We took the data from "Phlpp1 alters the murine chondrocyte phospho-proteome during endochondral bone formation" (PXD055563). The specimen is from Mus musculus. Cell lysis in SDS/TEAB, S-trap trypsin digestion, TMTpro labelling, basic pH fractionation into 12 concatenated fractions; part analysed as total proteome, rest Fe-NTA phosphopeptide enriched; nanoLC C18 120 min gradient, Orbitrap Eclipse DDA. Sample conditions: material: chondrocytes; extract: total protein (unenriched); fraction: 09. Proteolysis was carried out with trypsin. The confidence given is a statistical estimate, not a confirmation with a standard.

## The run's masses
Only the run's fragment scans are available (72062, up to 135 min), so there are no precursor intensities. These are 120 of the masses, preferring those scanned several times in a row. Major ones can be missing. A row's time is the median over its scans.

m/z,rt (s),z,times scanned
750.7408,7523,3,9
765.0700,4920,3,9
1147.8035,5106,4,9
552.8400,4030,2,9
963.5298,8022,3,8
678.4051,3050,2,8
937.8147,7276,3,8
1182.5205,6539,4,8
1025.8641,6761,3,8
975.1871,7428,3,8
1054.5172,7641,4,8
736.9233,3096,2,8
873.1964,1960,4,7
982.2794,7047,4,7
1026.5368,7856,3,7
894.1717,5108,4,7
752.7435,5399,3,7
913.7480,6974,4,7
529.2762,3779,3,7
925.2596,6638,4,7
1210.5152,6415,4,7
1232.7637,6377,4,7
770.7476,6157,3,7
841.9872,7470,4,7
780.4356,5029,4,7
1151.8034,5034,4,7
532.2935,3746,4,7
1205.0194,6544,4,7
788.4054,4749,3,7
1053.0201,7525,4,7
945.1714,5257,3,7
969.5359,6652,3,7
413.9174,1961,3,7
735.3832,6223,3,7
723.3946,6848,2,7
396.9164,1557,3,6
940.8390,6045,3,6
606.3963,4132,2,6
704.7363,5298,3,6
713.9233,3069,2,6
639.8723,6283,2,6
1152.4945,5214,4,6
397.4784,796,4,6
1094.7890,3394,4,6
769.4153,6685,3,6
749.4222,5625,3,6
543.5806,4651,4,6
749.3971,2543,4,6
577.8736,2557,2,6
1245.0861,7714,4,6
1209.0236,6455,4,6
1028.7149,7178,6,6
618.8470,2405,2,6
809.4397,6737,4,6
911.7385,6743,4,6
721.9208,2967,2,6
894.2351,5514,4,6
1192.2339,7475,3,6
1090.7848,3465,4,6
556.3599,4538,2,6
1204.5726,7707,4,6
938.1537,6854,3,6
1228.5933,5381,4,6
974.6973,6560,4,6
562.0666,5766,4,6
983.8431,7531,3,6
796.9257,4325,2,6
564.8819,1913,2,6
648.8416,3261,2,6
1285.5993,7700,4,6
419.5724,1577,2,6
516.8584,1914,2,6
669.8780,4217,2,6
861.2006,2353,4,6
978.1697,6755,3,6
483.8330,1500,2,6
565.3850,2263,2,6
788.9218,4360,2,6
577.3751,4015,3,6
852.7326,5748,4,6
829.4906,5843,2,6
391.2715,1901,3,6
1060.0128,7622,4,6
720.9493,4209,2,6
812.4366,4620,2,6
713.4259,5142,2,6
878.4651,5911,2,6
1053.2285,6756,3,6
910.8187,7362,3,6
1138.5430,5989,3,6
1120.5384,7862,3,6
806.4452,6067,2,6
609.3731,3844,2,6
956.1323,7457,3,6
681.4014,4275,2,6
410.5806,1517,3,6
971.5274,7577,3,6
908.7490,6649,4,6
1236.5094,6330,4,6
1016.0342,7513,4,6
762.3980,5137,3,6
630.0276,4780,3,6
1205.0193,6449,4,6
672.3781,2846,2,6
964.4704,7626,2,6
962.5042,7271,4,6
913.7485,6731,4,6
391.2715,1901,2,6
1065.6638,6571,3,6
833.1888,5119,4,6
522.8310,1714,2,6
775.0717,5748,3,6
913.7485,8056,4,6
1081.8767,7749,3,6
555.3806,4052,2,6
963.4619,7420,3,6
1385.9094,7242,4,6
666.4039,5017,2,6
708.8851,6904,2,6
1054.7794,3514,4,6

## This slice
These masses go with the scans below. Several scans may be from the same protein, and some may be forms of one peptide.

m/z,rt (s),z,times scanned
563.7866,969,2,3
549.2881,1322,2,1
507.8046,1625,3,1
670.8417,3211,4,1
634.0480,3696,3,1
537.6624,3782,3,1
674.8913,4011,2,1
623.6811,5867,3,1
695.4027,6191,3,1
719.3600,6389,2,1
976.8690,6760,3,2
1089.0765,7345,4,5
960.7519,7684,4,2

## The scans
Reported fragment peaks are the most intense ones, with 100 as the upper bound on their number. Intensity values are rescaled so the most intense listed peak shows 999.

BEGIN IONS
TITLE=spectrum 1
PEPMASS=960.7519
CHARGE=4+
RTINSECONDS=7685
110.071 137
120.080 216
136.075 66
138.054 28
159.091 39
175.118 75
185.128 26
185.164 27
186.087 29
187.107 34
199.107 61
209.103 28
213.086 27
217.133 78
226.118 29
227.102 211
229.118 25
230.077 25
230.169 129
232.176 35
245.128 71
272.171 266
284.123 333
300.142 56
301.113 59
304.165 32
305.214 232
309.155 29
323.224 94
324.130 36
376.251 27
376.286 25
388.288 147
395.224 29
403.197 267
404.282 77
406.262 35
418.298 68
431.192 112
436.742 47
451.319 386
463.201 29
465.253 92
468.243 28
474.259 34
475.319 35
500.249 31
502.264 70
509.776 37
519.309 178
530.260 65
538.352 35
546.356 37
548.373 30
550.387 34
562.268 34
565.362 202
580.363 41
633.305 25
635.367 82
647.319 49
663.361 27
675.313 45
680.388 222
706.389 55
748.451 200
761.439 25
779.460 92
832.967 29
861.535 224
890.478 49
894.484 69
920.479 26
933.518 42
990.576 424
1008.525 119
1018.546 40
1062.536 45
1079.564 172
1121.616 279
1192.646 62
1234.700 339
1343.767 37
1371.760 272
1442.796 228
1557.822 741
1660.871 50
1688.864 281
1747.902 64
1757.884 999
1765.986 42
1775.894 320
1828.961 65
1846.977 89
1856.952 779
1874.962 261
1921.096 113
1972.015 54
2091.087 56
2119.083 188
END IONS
Ranked matches: {"(tmtpro)-TTQLIEMLHADMSVPFPEGFVIANDVDNK(tmtpro)": "99%"}
What each peak is:
y1 451.319
y2 565.362
y3 680.388
y4 779.460
y5 894.484
y6 1008.525
y7 1079.564
y8 1192.646
b1 406.262
b3 635.367
b4 748.451
b5 861.535
b6 990.576
b7 1121.616
b8 1234.700
b9 1371.760
b10 1442.796
b11 1557.822
b12 1688.864
b13 1775.894
b14 1874.962
b15 1972.015
b16 2119.083
y3-NH3 663.361
y4-H2O 761.439
y7-NH3 1062.536
b13-H2O 1757.884
b14-H2O 1856.952
a9 1343.767
a12 1660.871
a13 1747.902
a14 1846.977
a16 2091.087
internal IA 185.128
internal AN 186.087
internal SV 187.107
internal PE-CO 199.107
internal HA 209.103
internal PF-CO 217.133
internal PE 227.102
internal ND 230.077
internal PF 245.128
internal PEG 284.123
internal AND 301.113
internal GFV 304.165
internal HAD 324.130
internal FPEG 431.192
internal PEGFV 530.260
internal PFPEGF 675.313
immonium H 110.071
immonium F 120.080
tag ion 305.214

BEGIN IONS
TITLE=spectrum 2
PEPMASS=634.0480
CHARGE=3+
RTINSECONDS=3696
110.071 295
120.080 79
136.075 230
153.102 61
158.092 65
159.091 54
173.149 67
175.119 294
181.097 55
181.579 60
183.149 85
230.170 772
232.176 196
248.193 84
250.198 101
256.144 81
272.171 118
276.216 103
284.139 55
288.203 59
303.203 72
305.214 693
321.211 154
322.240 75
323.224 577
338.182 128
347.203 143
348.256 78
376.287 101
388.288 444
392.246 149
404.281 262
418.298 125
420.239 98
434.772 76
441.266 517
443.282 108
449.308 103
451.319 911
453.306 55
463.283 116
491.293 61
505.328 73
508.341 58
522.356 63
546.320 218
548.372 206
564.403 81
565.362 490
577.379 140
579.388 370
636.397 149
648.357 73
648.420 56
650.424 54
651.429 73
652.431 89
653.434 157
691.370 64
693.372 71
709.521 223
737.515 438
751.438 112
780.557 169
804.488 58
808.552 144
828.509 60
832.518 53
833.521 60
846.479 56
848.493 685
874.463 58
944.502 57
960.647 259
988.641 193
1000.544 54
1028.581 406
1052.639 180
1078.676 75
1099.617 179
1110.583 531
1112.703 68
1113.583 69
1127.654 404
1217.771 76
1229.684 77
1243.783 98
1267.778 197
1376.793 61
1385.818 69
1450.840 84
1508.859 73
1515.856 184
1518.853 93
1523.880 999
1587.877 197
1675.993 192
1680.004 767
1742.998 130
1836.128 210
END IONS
Ranked matches: {"(tmtpro)-K(tmtpro)APM(ox)PWNK(tmtpro)": "99%"}
What each peak is:
y1 451.319
y2 565.362
y3 751.438
y4 848.493
b1 737.515
b2 808.552
b3²⁺ 453.306
b4 1052.639
y6-CH4SO 1028.581
y7-CH4SO 1099.617
b4-CH4SO 988.641
b7-CH4SO 1385.818
a1 709.521
a2 780.557
immonium W 159.091
tag ion 305.214

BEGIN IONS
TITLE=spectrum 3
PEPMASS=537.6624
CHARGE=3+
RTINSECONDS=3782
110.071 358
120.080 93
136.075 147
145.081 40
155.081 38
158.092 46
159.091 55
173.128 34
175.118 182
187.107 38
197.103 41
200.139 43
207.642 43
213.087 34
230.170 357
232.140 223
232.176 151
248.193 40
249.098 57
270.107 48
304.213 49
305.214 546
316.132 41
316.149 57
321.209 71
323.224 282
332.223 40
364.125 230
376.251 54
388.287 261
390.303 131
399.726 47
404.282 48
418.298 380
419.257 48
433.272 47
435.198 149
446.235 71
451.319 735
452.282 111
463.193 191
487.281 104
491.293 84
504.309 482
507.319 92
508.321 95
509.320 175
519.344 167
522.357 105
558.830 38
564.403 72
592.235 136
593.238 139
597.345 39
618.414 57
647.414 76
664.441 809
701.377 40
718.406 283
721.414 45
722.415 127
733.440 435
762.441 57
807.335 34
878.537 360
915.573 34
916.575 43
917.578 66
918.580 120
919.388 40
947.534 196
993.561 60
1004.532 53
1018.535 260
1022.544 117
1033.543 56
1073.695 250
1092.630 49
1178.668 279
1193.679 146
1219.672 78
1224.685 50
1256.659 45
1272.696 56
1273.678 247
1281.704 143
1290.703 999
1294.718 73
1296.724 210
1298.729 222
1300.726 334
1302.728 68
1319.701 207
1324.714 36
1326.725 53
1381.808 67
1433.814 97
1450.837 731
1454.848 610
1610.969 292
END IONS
Ranked matches: {"(tmtpro)-LTVDVDGRK(tmtpro)": "99%"}
What each peak is:
y1 451.319
y2²⁺ 304.213
y3 664.441
y5 878.537
y6 993.561
y7 1092.630
y8 1193.679
y8²⁺ 597.345
b1 418.298
b2 519.344
b3 618.414
b4 733.440
b6 947.534
y3-NH3 647.414
y4-NH3 762.441
a1 390.303
parent 1610.969
internal TVD 316.149
tag ion 305.214

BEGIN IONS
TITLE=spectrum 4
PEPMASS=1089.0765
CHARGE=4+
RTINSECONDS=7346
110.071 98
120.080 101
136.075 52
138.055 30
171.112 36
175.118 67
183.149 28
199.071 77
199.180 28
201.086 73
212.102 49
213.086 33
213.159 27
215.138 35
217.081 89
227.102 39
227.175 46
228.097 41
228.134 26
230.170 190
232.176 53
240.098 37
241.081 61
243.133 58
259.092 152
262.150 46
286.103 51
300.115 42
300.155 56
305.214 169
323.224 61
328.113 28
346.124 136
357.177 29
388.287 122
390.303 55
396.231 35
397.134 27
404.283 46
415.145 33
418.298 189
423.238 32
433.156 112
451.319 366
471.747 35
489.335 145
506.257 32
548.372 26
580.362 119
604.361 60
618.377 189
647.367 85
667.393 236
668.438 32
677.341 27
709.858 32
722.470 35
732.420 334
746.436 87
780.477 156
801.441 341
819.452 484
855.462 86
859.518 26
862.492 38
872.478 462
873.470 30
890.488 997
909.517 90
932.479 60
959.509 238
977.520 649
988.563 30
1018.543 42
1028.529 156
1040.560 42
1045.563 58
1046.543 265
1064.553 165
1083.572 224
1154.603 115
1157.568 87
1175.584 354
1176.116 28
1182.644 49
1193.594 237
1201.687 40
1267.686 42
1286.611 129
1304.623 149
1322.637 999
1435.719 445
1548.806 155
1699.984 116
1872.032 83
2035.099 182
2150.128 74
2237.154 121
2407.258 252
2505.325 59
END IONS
Ranked matches: {"(tmtpro)-LAENSASSEELLVAEVGISDYGDK(tmtpro)LNMELSEK(tmtpro)": "99%"}
What each peak is:
y1 451.319
y2 580.362
y3 667.393
y4 780.477
y5 909.517
y6 1040.560
y7 1154.603
y8 1267.686
y9 1699.984
y11 1872.032
y12 2035.099
y13 2150.128
y14 2237.154
y16 2407.258
b1 418.298
b2 489.335
b3 618.377
b4 732.420
b5 819.452
b6 890.488
b7 977.520
b8 1064.553
b9 1193.594
b10 1322.637
b11 1435.719
b12 1548.806
b5-H2O 801.441
b6-H2O 872.478
b6-NH3 873.470
b7-H2O 959.509
b8-H2O 1046.543
b9-H2O 1175.584
b10-H2O 1304.623
a1 390.303
a6 862.492
internal VA 171.112
internal SE-H2O 199.071
internal LL-CO 199.180
internal AE 201.086
internal LV 213.159
internal EL-CO 215.138
internal SE 217.081
internal LL 227.175
internal LN 228.134
internal EE-H2O 241.081
internal EL 243.133
internal EE 259.092
internal VAE 300.155
internal SEE-H2O 328.113
internal SEE 346.124
internal AEVG 357.177
internal SSEE 433.156
immonium Y 136.075
tag ion 305.214

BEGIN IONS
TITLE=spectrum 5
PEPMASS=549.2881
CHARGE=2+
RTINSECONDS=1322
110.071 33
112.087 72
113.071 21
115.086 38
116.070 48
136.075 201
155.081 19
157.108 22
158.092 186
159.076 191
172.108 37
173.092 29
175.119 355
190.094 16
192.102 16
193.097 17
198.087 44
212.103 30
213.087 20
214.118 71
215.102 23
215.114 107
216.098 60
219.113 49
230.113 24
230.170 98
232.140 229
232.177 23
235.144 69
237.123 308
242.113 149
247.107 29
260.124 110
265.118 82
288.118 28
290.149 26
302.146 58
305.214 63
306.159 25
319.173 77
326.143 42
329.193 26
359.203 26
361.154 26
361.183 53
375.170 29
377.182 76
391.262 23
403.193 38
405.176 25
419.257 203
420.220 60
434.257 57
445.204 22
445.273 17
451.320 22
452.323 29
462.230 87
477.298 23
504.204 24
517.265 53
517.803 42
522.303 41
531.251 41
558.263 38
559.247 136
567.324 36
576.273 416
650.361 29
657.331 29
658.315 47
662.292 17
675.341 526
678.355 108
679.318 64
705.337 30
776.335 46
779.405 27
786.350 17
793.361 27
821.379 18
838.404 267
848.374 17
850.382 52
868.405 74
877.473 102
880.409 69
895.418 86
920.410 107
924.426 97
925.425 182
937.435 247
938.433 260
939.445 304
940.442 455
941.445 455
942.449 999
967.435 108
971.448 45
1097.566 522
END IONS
Ranked matches: {"(tmtpro)-NMQTSGR": "98%"}
What each peak is:
y1 175.119
y2 232.140
y3 319.173
y4 420.220
y6 679.318
b1 419.257
b3 678.355
b4 779.405
y1-H2O 157.108
y1-NH3 158.092
y2-NH3 215.114
y3-NH3 302.146
y4-NH3 403.193
y5-NH3 531.251
y6-NH3 662.292
a1 391.262
a2 522.303
a3 650.361
parent 1097.566
immonium R-NH3 112.087
tag ion 305.214

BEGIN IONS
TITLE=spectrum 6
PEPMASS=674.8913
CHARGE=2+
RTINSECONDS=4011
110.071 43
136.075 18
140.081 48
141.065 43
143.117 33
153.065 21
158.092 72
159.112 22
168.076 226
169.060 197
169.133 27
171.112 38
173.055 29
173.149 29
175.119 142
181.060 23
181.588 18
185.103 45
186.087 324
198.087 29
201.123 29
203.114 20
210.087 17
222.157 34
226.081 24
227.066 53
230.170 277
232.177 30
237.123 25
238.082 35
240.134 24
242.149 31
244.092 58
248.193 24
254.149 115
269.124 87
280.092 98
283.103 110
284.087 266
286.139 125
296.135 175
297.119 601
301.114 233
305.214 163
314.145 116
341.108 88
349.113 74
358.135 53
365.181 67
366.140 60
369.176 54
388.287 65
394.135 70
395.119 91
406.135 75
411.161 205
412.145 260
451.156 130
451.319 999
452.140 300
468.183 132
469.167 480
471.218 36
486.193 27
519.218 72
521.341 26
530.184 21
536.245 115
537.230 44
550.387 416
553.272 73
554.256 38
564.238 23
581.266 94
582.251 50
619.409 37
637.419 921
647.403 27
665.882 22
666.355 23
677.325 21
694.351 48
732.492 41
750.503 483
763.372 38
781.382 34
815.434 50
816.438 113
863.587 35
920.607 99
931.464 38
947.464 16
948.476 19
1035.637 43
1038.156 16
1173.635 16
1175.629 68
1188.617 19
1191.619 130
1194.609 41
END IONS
Ranked matches: {"QGQDGLLSVK(tmtpro)": "99%"}
What each peak is:
y1 451.319
y2 550.387
y3 637.419
y4 750.503
y5 863.587
y6 920.607
y7 1035.637
b2 186.087
b3 314.145
b5 486.193
y3-H2O 619.409
y4-H2O 732.492
b2-H2O 168.076
b2-NH3 169.060
b3-H2O 296.135
b3-NH3 297.119
b4-H2O 411.161
b4-NH3 412.145
b5-H2O 468.183
b5-NH3 469.167
b6-H2O 581.266
b6-NH3 582.251
b7-H2O 694.351
b8-H2O 781.382
a2 158.092
parent-H2O²⁺ 665.882
internal GL-CO 143.117
internal GL 171.112
internal DG 173.055
internal LS 201.123
internal QD 244.092
internal DGL 286.139
internal GQD 301.114
internal GQDG 358.135
tag ion 305.214

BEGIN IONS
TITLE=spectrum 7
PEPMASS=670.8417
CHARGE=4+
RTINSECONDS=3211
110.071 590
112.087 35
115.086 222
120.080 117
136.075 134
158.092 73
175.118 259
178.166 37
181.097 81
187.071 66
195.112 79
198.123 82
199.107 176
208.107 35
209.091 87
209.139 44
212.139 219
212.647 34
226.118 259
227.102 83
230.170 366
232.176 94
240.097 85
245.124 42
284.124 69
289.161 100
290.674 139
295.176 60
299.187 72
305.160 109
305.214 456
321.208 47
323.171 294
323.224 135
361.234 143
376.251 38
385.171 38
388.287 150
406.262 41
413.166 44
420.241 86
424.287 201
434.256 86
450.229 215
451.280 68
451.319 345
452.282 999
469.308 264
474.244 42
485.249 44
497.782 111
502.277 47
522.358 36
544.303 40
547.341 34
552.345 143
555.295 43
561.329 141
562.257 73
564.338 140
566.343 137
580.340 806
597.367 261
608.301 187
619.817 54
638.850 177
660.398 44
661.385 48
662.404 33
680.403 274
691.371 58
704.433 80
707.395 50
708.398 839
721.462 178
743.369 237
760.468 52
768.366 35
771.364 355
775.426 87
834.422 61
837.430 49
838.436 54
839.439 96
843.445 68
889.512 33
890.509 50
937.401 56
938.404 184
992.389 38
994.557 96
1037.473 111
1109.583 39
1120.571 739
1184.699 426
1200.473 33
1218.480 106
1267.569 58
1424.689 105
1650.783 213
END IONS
Ranked matches: {"(tmtpro)-FQQPPQPEGEEDASDGGRK(tmtpro)": "99%"}
What each peak is:
y1 451.319
y4 721.462
y4²⁺ 361.234
y7 994.557
y7²⁺ 497.782
y8 1109.583
y8²⁺ 555.295
y9²⁺ 619.817
y11 1424.689
y13 1650.783
b1 452.282
b2 580.340
b3 708.398
y4-NH3 704.433
y12-H2O²⁺ 768.366
b3-NH3 691.371
a1 424.287
a2 552.345
a3 680.403
internal PEG 284.124
internal QPP 323.171
internal PEGE 413.166
immonium R-NH3 112.087
immonium F 120.080
tag ion 305.214

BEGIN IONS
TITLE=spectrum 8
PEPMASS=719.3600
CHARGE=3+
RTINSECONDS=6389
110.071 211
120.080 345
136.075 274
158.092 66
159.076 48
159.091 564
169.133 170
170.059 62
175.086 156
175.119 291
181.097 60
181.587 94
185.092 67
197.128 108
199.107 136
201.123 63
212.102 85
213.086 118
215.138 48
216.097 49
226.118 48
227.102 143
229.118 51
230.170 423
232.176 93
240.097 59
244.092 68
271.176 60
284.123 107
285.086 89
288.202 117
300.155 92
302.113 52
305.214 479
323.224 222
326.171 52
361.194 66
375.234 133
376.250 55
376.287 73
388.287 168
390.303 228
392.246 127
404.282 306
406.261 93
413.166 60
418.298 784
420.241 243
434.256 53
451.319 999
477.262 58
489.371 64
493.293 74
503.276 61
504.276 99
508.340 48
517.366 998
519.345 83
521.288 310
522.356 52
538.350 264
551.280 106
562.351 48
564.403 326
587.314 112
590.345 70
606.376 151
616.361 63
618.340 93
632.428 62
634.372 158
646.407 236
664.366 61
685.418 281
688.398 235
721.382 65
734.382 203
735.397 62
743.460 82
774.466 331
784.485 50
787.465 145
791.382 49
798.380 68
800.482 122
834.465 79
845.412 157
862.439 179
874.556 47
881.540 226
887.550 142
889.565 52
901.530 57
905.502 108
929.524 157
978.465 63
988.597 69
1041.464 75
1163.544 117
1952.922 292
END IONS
Ranked matches: {"(tmtpro)-IVPEGEWDQFM(ox)ESLR": "99%"}
What each peak is:
y1 175.119
y2 288.202
y3 375.234
y4 504.276
y6 798.380
y8 1041.464
b1 418.298
b2 517.366
b4 743.460
b5 800.482
b6 929.524
y1-NH3 158.092
y2-NH3 271.176
y5-CH4SO 587.314
y6-CH4SO 734.382
y7-CH4SO 862.439
y9-CH4SO 1163.544
a1 390.303
a2 489.371
a6 901.530
internal PEG 284.123
internal VPE 326.171
internal PEGE 413.166
immonium F 120.080
immonium W 159.091
tag ion 305.214

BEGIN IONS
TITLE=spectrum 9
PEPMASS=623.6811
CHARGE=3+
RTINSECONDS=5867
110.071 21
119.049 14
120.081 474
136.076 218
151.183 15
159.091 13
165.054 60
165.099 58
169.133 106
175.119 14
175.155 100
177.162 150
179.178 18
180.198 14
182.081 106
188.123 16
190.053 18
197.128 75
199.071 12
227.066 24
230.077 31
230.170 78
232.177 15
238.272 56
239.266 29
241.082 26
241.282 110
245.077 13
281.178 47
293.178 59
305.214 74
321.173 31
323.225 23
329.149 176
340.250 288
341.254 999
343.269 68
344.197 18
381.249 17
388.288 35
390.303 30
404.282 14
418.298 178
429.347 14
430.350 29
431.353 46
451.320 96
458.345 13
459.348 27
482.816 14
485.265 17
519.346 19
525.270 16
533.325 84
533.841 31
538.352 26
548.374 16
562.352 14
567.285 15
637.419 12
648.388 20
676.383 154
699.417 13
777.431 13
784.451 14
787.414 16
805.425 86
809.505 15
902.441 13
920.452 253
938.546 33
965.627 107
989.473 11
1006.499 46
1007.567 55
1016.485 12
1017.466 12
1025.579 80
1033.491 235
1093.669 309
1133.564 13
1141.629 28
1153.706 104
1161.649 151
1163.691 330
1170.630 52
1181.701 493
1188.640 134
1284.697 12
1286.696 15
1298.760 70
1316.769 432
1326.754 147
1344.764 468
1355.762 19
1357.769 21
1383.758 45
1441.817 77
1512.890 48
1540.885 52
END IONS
Ranked matches: {"(tmtpro)-LDK(tmtpro)ESYPVFY": "99%"}
What each peak is:
y1 182.081
y2 329.149
y4 525.270
b1 418.298
b2 533.325
b3 965.627
b5 1181.701
b6 1344.764
b7 1441.817
b8 1540.885
b5-H2O 1163.691
b6-H2O 1326.754
a1 390.303
a5 1153.706
a6 1316.769
a8 1512.890
internal PVF 344.197
immonium F 120.081
immonium Y 136.076
tag ion 305.214

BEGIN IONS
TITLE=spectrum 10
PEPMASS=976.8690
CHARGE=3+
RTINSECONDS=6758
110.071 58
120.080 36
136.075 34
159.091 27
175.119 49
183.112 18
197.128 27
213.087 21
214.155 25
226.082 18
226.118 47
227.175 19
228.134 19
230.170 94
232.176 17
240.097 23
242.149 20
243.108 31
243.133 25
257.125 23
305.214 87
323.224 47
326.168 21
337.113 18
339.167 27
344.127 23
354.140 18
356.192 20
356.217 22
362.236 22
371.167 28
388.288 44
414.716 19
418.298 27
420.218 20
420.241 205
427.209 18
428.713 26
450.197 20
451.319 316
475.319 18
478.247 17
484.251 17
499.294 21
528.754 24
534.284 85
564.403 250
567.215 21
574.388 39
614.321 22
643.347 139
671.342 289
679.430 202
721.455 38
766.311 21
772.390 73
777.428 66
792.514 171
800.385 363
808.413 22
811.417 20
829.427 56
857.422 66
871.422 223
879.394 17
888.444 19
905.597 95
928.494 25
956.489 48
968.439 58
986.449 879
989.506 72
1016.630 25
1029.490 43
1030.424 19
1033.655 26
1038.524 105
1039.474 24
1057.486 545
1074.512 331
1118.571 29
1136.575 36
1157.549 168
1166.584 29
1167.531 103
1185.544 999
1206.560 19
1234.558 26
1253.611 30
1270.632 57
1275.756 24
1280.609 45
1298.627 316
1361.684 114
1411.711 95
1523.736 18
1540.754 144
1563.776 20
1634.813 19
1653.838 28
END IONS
Ranked matches: {"(tmtpro)-N(deam)GGHEADAQILELNQQLLDLK(tmtpro)": "99%"}
What each peak is:
y1 451.319
y2 564.403
y3 679.430
y4 792.514
y5 905.597
y6 1033.655
y8 1275.756
b1 420.241
b3 534.284
b4 671.342
b5 800.385
b6 871.422
b7 986.449
b8 1057.486
b9 1185.544
b10 1298.627
b11 1411.711
b12 1540.754
b13 1653.838
y6-NH3 1016.630
b6-H2O²⁺ 427.209
b7-H2O 968.439
b8-H2O 1039.474
b9-H2O 1167.531
b10-H2O 1280.609
b12-NH3 1523.736
a4 643.347
a5 772.390
a8 1029.490
a9 1157.549
a10 1270.632
internal QI-CO 214.155
internal IL 227.175
internal LN 228.134
internal QI 242.149
internal NQ 243.108
internal LE 243.133
internal QQ 257.125
internal LNQ 356.192
internal ILE 356.217
internal NQQ 371.167
internal LNQQ 484.251
immonium H 110.071
tag ion 305.214

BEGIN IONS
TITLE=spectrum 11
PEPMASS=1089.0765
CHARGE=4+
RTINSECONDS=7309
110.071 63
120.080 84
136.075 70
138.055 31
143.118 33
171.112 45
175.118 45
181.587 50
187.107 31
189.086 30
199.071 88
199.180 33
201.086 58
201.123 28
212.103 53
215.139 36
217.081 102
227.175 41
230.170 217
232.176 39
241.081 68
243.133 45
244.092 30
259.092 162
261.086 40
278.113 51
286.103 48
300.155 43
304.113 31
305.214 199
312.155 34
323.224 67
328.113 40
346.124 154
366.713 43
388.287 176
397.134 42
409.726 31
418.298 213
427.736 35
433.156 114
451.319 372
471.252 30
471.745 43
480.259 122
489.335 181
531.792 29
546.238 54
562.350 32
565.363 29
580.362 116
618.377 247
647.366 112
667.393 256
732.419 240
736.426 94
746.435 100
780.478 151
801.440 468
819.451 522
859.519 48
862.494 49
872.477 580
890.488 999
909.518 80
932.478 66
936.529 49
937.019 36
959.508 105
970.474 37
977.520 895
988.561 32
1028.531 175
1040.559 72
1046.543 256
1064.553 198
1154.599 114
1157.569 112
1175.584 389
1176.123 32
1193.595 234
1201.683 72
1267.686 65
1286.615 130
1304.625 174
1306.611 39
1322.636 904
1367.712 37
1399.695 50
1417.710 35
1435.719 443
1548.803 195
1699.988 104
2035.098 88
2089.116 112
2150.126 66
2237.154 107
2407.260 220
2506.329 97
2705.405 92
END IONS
The same precursor as scan 4. The peaks in common include scan 4's y6, y7, y8, y9, y12, y13, y14 and y16.
Ranked matches: {"(tmtpro)-LAENSASSEELLVAEVGISDYGDK(tmtpro)LNMELSEK(tmtpro)": "99%"}
What each peak is:
y1 451.319
y2 580.362
y3 667.393
y4 780.478
y5 909.518
y6 1040.559
y7 1154.599
y8 1267.686
y9 1699.988
y11²⁺ 936.529
y12 2035.098
y13 2150.126
y14 2237.154
y16 2407.260
y17 2506.329
b1 418.298
b2 489.335
b3 618.377
b4 732.419
b5 819.451
b6 890.488
b7 977.520
b8 1064.553
b9 1193.595
b10 1322.636
b11 1435.719
b12 1548.803
y2-H2O 562.350
b5-H2O 801.440
b6-H2O 872.477
b7-H2O 959.508
b8-H2O 1046.543
b9-H2O 1175.584
b10-H2O 1304.625
b11-H2O 1417.710
a6 862.494
internal VA-CO 143.118
internal VA 171.112
internal SE-CO 189.086
internal SE-H2O 199.071
internal LL-CO 199.180
internal AE 201.086
internal IS 201.123
internal EL-CO 215.139
internal SE 217.081
internal LL 227.175
internal EE-H2O 241.081
internal EL 243.133
internal EN 244.092
internal EE 259.092
internal SSE-H2O 286.103
internal VAE 300.155
internal SSE 304.113
internal SEE-H2O 328.113
internal SEE 346.124
internal SSEE 433.156
immonium Y 136.075
tag ion 305.214

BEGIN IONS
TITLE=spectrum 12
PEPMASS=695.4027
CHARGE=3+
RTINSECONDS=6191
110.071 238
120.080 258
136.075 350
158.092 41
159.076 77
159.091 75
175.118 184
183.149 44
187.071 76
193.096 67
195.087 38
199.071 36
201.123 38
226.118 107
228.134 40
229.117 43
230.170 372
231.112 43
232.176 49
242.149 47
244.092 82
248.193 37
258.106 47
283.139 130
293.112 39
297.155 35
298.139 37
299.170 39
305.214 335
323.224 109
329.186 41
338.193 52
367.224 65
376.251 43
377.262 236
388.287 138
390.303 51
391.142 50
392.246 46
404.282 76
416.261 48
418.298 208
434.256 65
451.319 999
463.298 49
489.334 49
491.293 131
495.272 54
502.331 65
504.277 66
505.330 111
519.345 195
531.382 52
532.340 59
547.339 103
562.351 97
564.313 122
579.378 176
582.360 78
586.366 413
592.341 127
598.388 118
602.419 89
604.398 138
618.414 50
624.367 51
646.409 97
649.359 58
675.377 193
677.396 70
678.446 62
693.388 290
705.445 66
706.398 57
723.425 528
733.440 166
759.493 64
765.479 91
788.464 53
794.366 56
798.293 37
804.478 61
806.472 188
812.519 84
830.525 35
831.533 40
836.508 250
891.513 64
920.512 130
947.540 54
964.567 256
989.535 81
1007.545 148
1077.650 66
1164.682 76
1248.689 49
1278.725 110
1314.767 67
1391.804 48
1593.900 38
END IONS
Ranked matches: {"(tmtpro)-WTTLNSLQLHGLQLR": "99%"}
What each peak is:
y1 175.118
y3 416.261
y5 586.366
y6 723.425
y7 836.508
y8 964.567
y9 1077.650
y10 1164.682
y11 1278.725
y12 1391.804
y14 1593.900
b1 491.293
b2 592.341
b3 693.388
b4 806.472
b5 920.512
b6 1007.545
b8 1248.689
y1-NH3 158.092
y6-NH3 706.398
y8-NH3 947.540
b3-H2O 675.377
b4-H2O 788.464
b6-H2O 989.535
a1 463.298
internal GLQ 299.170
immonium H 110.071
immonium W 159.091
tag ion 305.214

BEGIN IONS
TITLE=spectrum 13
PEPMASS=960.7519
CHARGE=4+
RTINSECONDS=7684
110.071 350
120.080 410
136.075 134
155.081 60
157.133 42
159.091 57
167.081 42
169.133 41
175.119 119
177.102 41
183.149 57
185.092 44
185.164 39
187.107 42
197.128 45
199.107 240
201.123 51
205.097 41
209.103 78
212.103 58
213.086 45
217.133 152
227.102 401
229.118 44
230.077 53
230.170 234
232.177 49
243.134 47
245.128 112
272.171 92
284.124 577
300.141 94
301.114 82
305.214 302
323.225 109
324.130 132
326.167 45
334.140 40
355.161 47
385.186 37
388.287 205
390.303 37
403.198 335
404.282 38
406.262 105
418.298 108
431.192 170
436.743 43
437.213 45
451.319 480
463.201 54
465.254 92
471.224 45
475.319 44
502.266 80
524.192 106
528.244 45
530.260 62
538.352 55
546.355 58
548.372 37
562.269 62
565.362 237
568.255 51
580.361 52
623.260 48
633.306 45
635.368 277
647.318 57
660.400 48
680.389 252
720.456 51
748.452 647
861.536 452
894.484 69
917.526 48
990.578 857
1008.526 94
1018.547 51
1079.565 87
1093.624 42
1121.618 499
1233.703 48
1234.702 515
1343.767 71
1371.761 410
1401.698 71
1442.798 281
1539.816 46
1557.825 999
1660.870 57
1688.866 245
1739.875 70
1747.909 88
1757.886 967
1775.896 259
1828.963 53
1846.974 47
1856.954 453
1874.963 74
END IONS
The same precursor as scan 1 and at about the same time. Shared peaks include scan 1's b13, b14, y1, y2, y3, y5, y6 and y7.
Ranked matches: {"(tmtpro)-TTQLIEMLHADMSVPFPEGFVIANDVDNK(tmtpro)": "99%"}
What each peak is:
y1 451.319
y2 565.362
y3 680.389
y5 894.484
y6 1008.526
y7 1079.565
b1 406.262
b3 635.368
b4 748.452
b5 861.536
b6 990.578
b7 1121.618
b8 1234.702
b9 1371.761
b10 1442.798
b11 1557.825
b12 1688.866
b13 1775.896
b14 1874.963
b11-H2O 1539.816
b13-H2O 1757.886
b14-H2O 1856.954
a4 720.456
a7 1093.624
a9 1343.767
a12 1660.870
a13 1747.909
a14 1846.974
internal VP-CO 169.133
internal GF-CO 177.102
internal SV 187.107
internal VP 197.128
internal PE-CO 199.107
internal GF 205.097
internal HA 209.103
internal PF-CO 217.133
internal PE 227.102
internal ND 230.077
internal IE 243.134
internal PF 245.128
internal PEG 284.124
internal AND 301.114
internal HAD 324.130
internal EGF 334.140
internal FPEG 431.192
internal LHAD 437.213
internal PFPE 471.224
internal PFPEG 528.244
internal PEGFV 530.260
immonium H 110.071
immonium F 120.080
tag ion 305.214

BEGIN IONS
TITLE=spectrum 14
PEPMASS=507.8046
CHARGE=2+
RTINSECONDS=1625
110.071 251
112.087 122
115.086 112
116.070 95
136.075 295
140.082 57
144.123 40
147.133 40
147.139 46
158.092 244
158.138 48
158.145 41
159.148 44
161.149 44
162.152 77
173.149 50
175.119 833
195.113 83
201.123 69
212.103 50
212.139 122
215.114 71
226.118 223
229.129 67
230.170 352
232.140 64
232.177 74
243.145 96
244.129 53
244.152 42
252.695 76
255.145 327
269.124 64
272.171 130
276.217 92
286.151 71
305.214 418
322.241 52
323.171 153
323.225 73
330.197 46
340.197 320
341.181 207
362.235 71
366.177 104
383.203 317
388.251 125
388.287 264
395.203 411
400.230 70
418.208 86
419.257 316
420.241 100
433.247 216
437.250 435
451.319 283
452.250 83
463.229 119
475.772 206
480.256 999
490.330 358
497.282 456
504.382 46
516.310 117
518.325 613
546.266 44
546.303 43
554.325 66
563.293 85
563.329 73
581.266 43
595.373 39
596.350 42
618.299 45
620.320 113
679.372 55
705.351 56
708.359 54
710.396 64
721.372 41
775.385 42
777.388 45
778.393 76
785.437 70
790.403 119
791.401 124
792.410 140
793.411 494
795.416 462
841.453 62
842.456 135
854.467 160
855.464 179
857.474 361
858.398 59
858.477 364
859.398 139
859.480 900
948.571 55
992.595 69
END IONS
Ranked matches: {"(tmtpro)-GGVPPQR": "95%"}
What each peak is:
y1 175.119
y3 400.230
y4 497.282
y5 596.350
b1 362.235
b2 419.257
b3 518.325
y1-NH3 158.092
y2-NH3 286.151
y3-NH3 383.203
y4-NH3 480.256
a3 490.330
internal PPQ 323.171
immonium R-NH3 112.087
tag ion 305.214

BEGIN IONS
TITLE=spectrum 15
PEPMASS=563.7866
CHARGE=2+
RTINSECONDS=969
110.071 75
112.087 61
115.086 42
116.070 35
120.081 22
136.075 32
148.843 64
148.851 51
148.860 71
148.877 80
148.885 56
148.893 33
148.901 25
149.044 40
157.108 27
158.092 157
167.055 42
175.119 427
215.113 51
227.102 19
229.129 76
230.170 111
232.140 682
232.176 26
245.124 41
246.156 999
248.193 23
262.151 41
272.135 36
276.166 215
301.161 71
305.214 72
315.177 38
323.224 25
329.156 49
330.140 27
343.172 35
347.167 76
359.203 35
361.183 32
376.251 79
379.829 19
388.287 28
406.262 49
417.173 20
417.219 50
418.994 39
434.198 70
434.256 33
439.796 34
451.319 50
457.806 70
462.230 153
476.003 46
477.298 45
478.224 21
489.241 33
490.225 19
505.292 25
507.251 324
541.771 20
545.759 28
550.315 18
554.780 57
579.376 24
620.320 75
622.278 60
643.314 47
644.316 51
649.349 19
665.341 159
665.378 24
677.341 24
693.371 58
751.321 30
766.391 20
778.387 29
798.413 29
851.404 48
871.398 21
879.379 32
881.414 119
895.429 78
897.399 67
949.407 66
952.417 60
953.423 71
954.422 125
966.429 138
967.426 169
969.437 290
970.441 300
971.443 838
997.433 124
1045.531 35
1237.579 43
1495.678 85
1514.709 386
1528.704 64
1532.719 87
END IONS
Ranked matches: {"(tmtpro)-ATSESDGR": "99%"}
What each peak is:
y1 175.119
y2 232.140
y3 347.167
y4 434.198
y7 751.321
b1 376.251
b2 477.298
b4 693.371
b6 895.429
y1-H2O 157.108
y1-NH3 158.092
y2-NH3 215.113
y3-H2O 329.156
y3-NH3 330.140
y4-NH3 417.173
a4 665.378
parent-H2O²⁺ 554.780
immonium R-NH3 112.087
tag ion 305.214

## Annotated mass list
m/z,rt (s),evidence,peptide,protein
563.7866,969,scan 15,(tmtpro)-ATSESDGR,Osbpl8
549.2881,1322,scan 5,(tmtpro)-NMQTSGR,Mapre3
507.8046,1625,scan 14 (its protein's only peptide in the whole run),(tmtpro)-GGVPPQR,Mrps18b (rests on one peptide)
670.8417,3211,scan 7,(tmtpro)-FQQPPQPEGEEDASDGGRK(tmtpro),Nsun2
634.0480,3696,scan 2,(tmtpro)-K(tmtpro)APM(ox)PWNK(tmtpro),Nsun2
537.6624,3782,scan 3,(tmtpro)-LTVDVDGRK(tmtpro),Nsun2
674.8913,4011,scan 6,QGQDGLLSVK(tmtpro),Erp29
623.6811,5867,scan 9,(tmtpro)-LDK(tmtpro)ESYPVFY,Erp29
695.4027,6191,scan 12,(tmtpro)-WTTLNSLQLHGLQLR,Nsun2
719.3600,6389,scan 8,(tmtpro)-IVPEGEWDQFM(ox)ESLR,Nsun2
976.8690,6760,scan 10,(tmtpro)-N(deam)GGHEADAQILELNQQLLDLK(tmtpro),Mapre3
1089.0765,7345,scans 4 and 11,(tmtpro)-LAENSASSEELLVAEVGISDYGDK(tmtpro)LNMELSEK(tmtpro),Erp29
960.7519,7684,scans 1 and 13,(tmtpro)-TTQLIEMLHADMSVPFPEGFVIANDVDNK(tmtpro),Nsun2

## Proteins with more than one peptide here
- Scans 1, 2, 3, 7, 8, 12 and 13: 6 peptides of RNA cytosine C(5)-methyltransferase NSUN2 (Nsun2, Q1HFZ0). These scans cover residues 10-28, 57-71, 191-219, 249-257, 287-301 and 430-437 of its 757 residues.
- Scans 4, 6, 9 and 11: 3 peptides of Endoplasmic reticulum resident protein 29 (Erp29, P57759). These scans cover residues 78-109, 112-121 and 185-194 of its 262 residues.
- Scans 5 and 10: 2 peptides of Microtubule-associated protein RP/EB family member 3 (Mapre3, Q6PER3). These scans cover residues 168-174 and 193-213 of its 281 residues.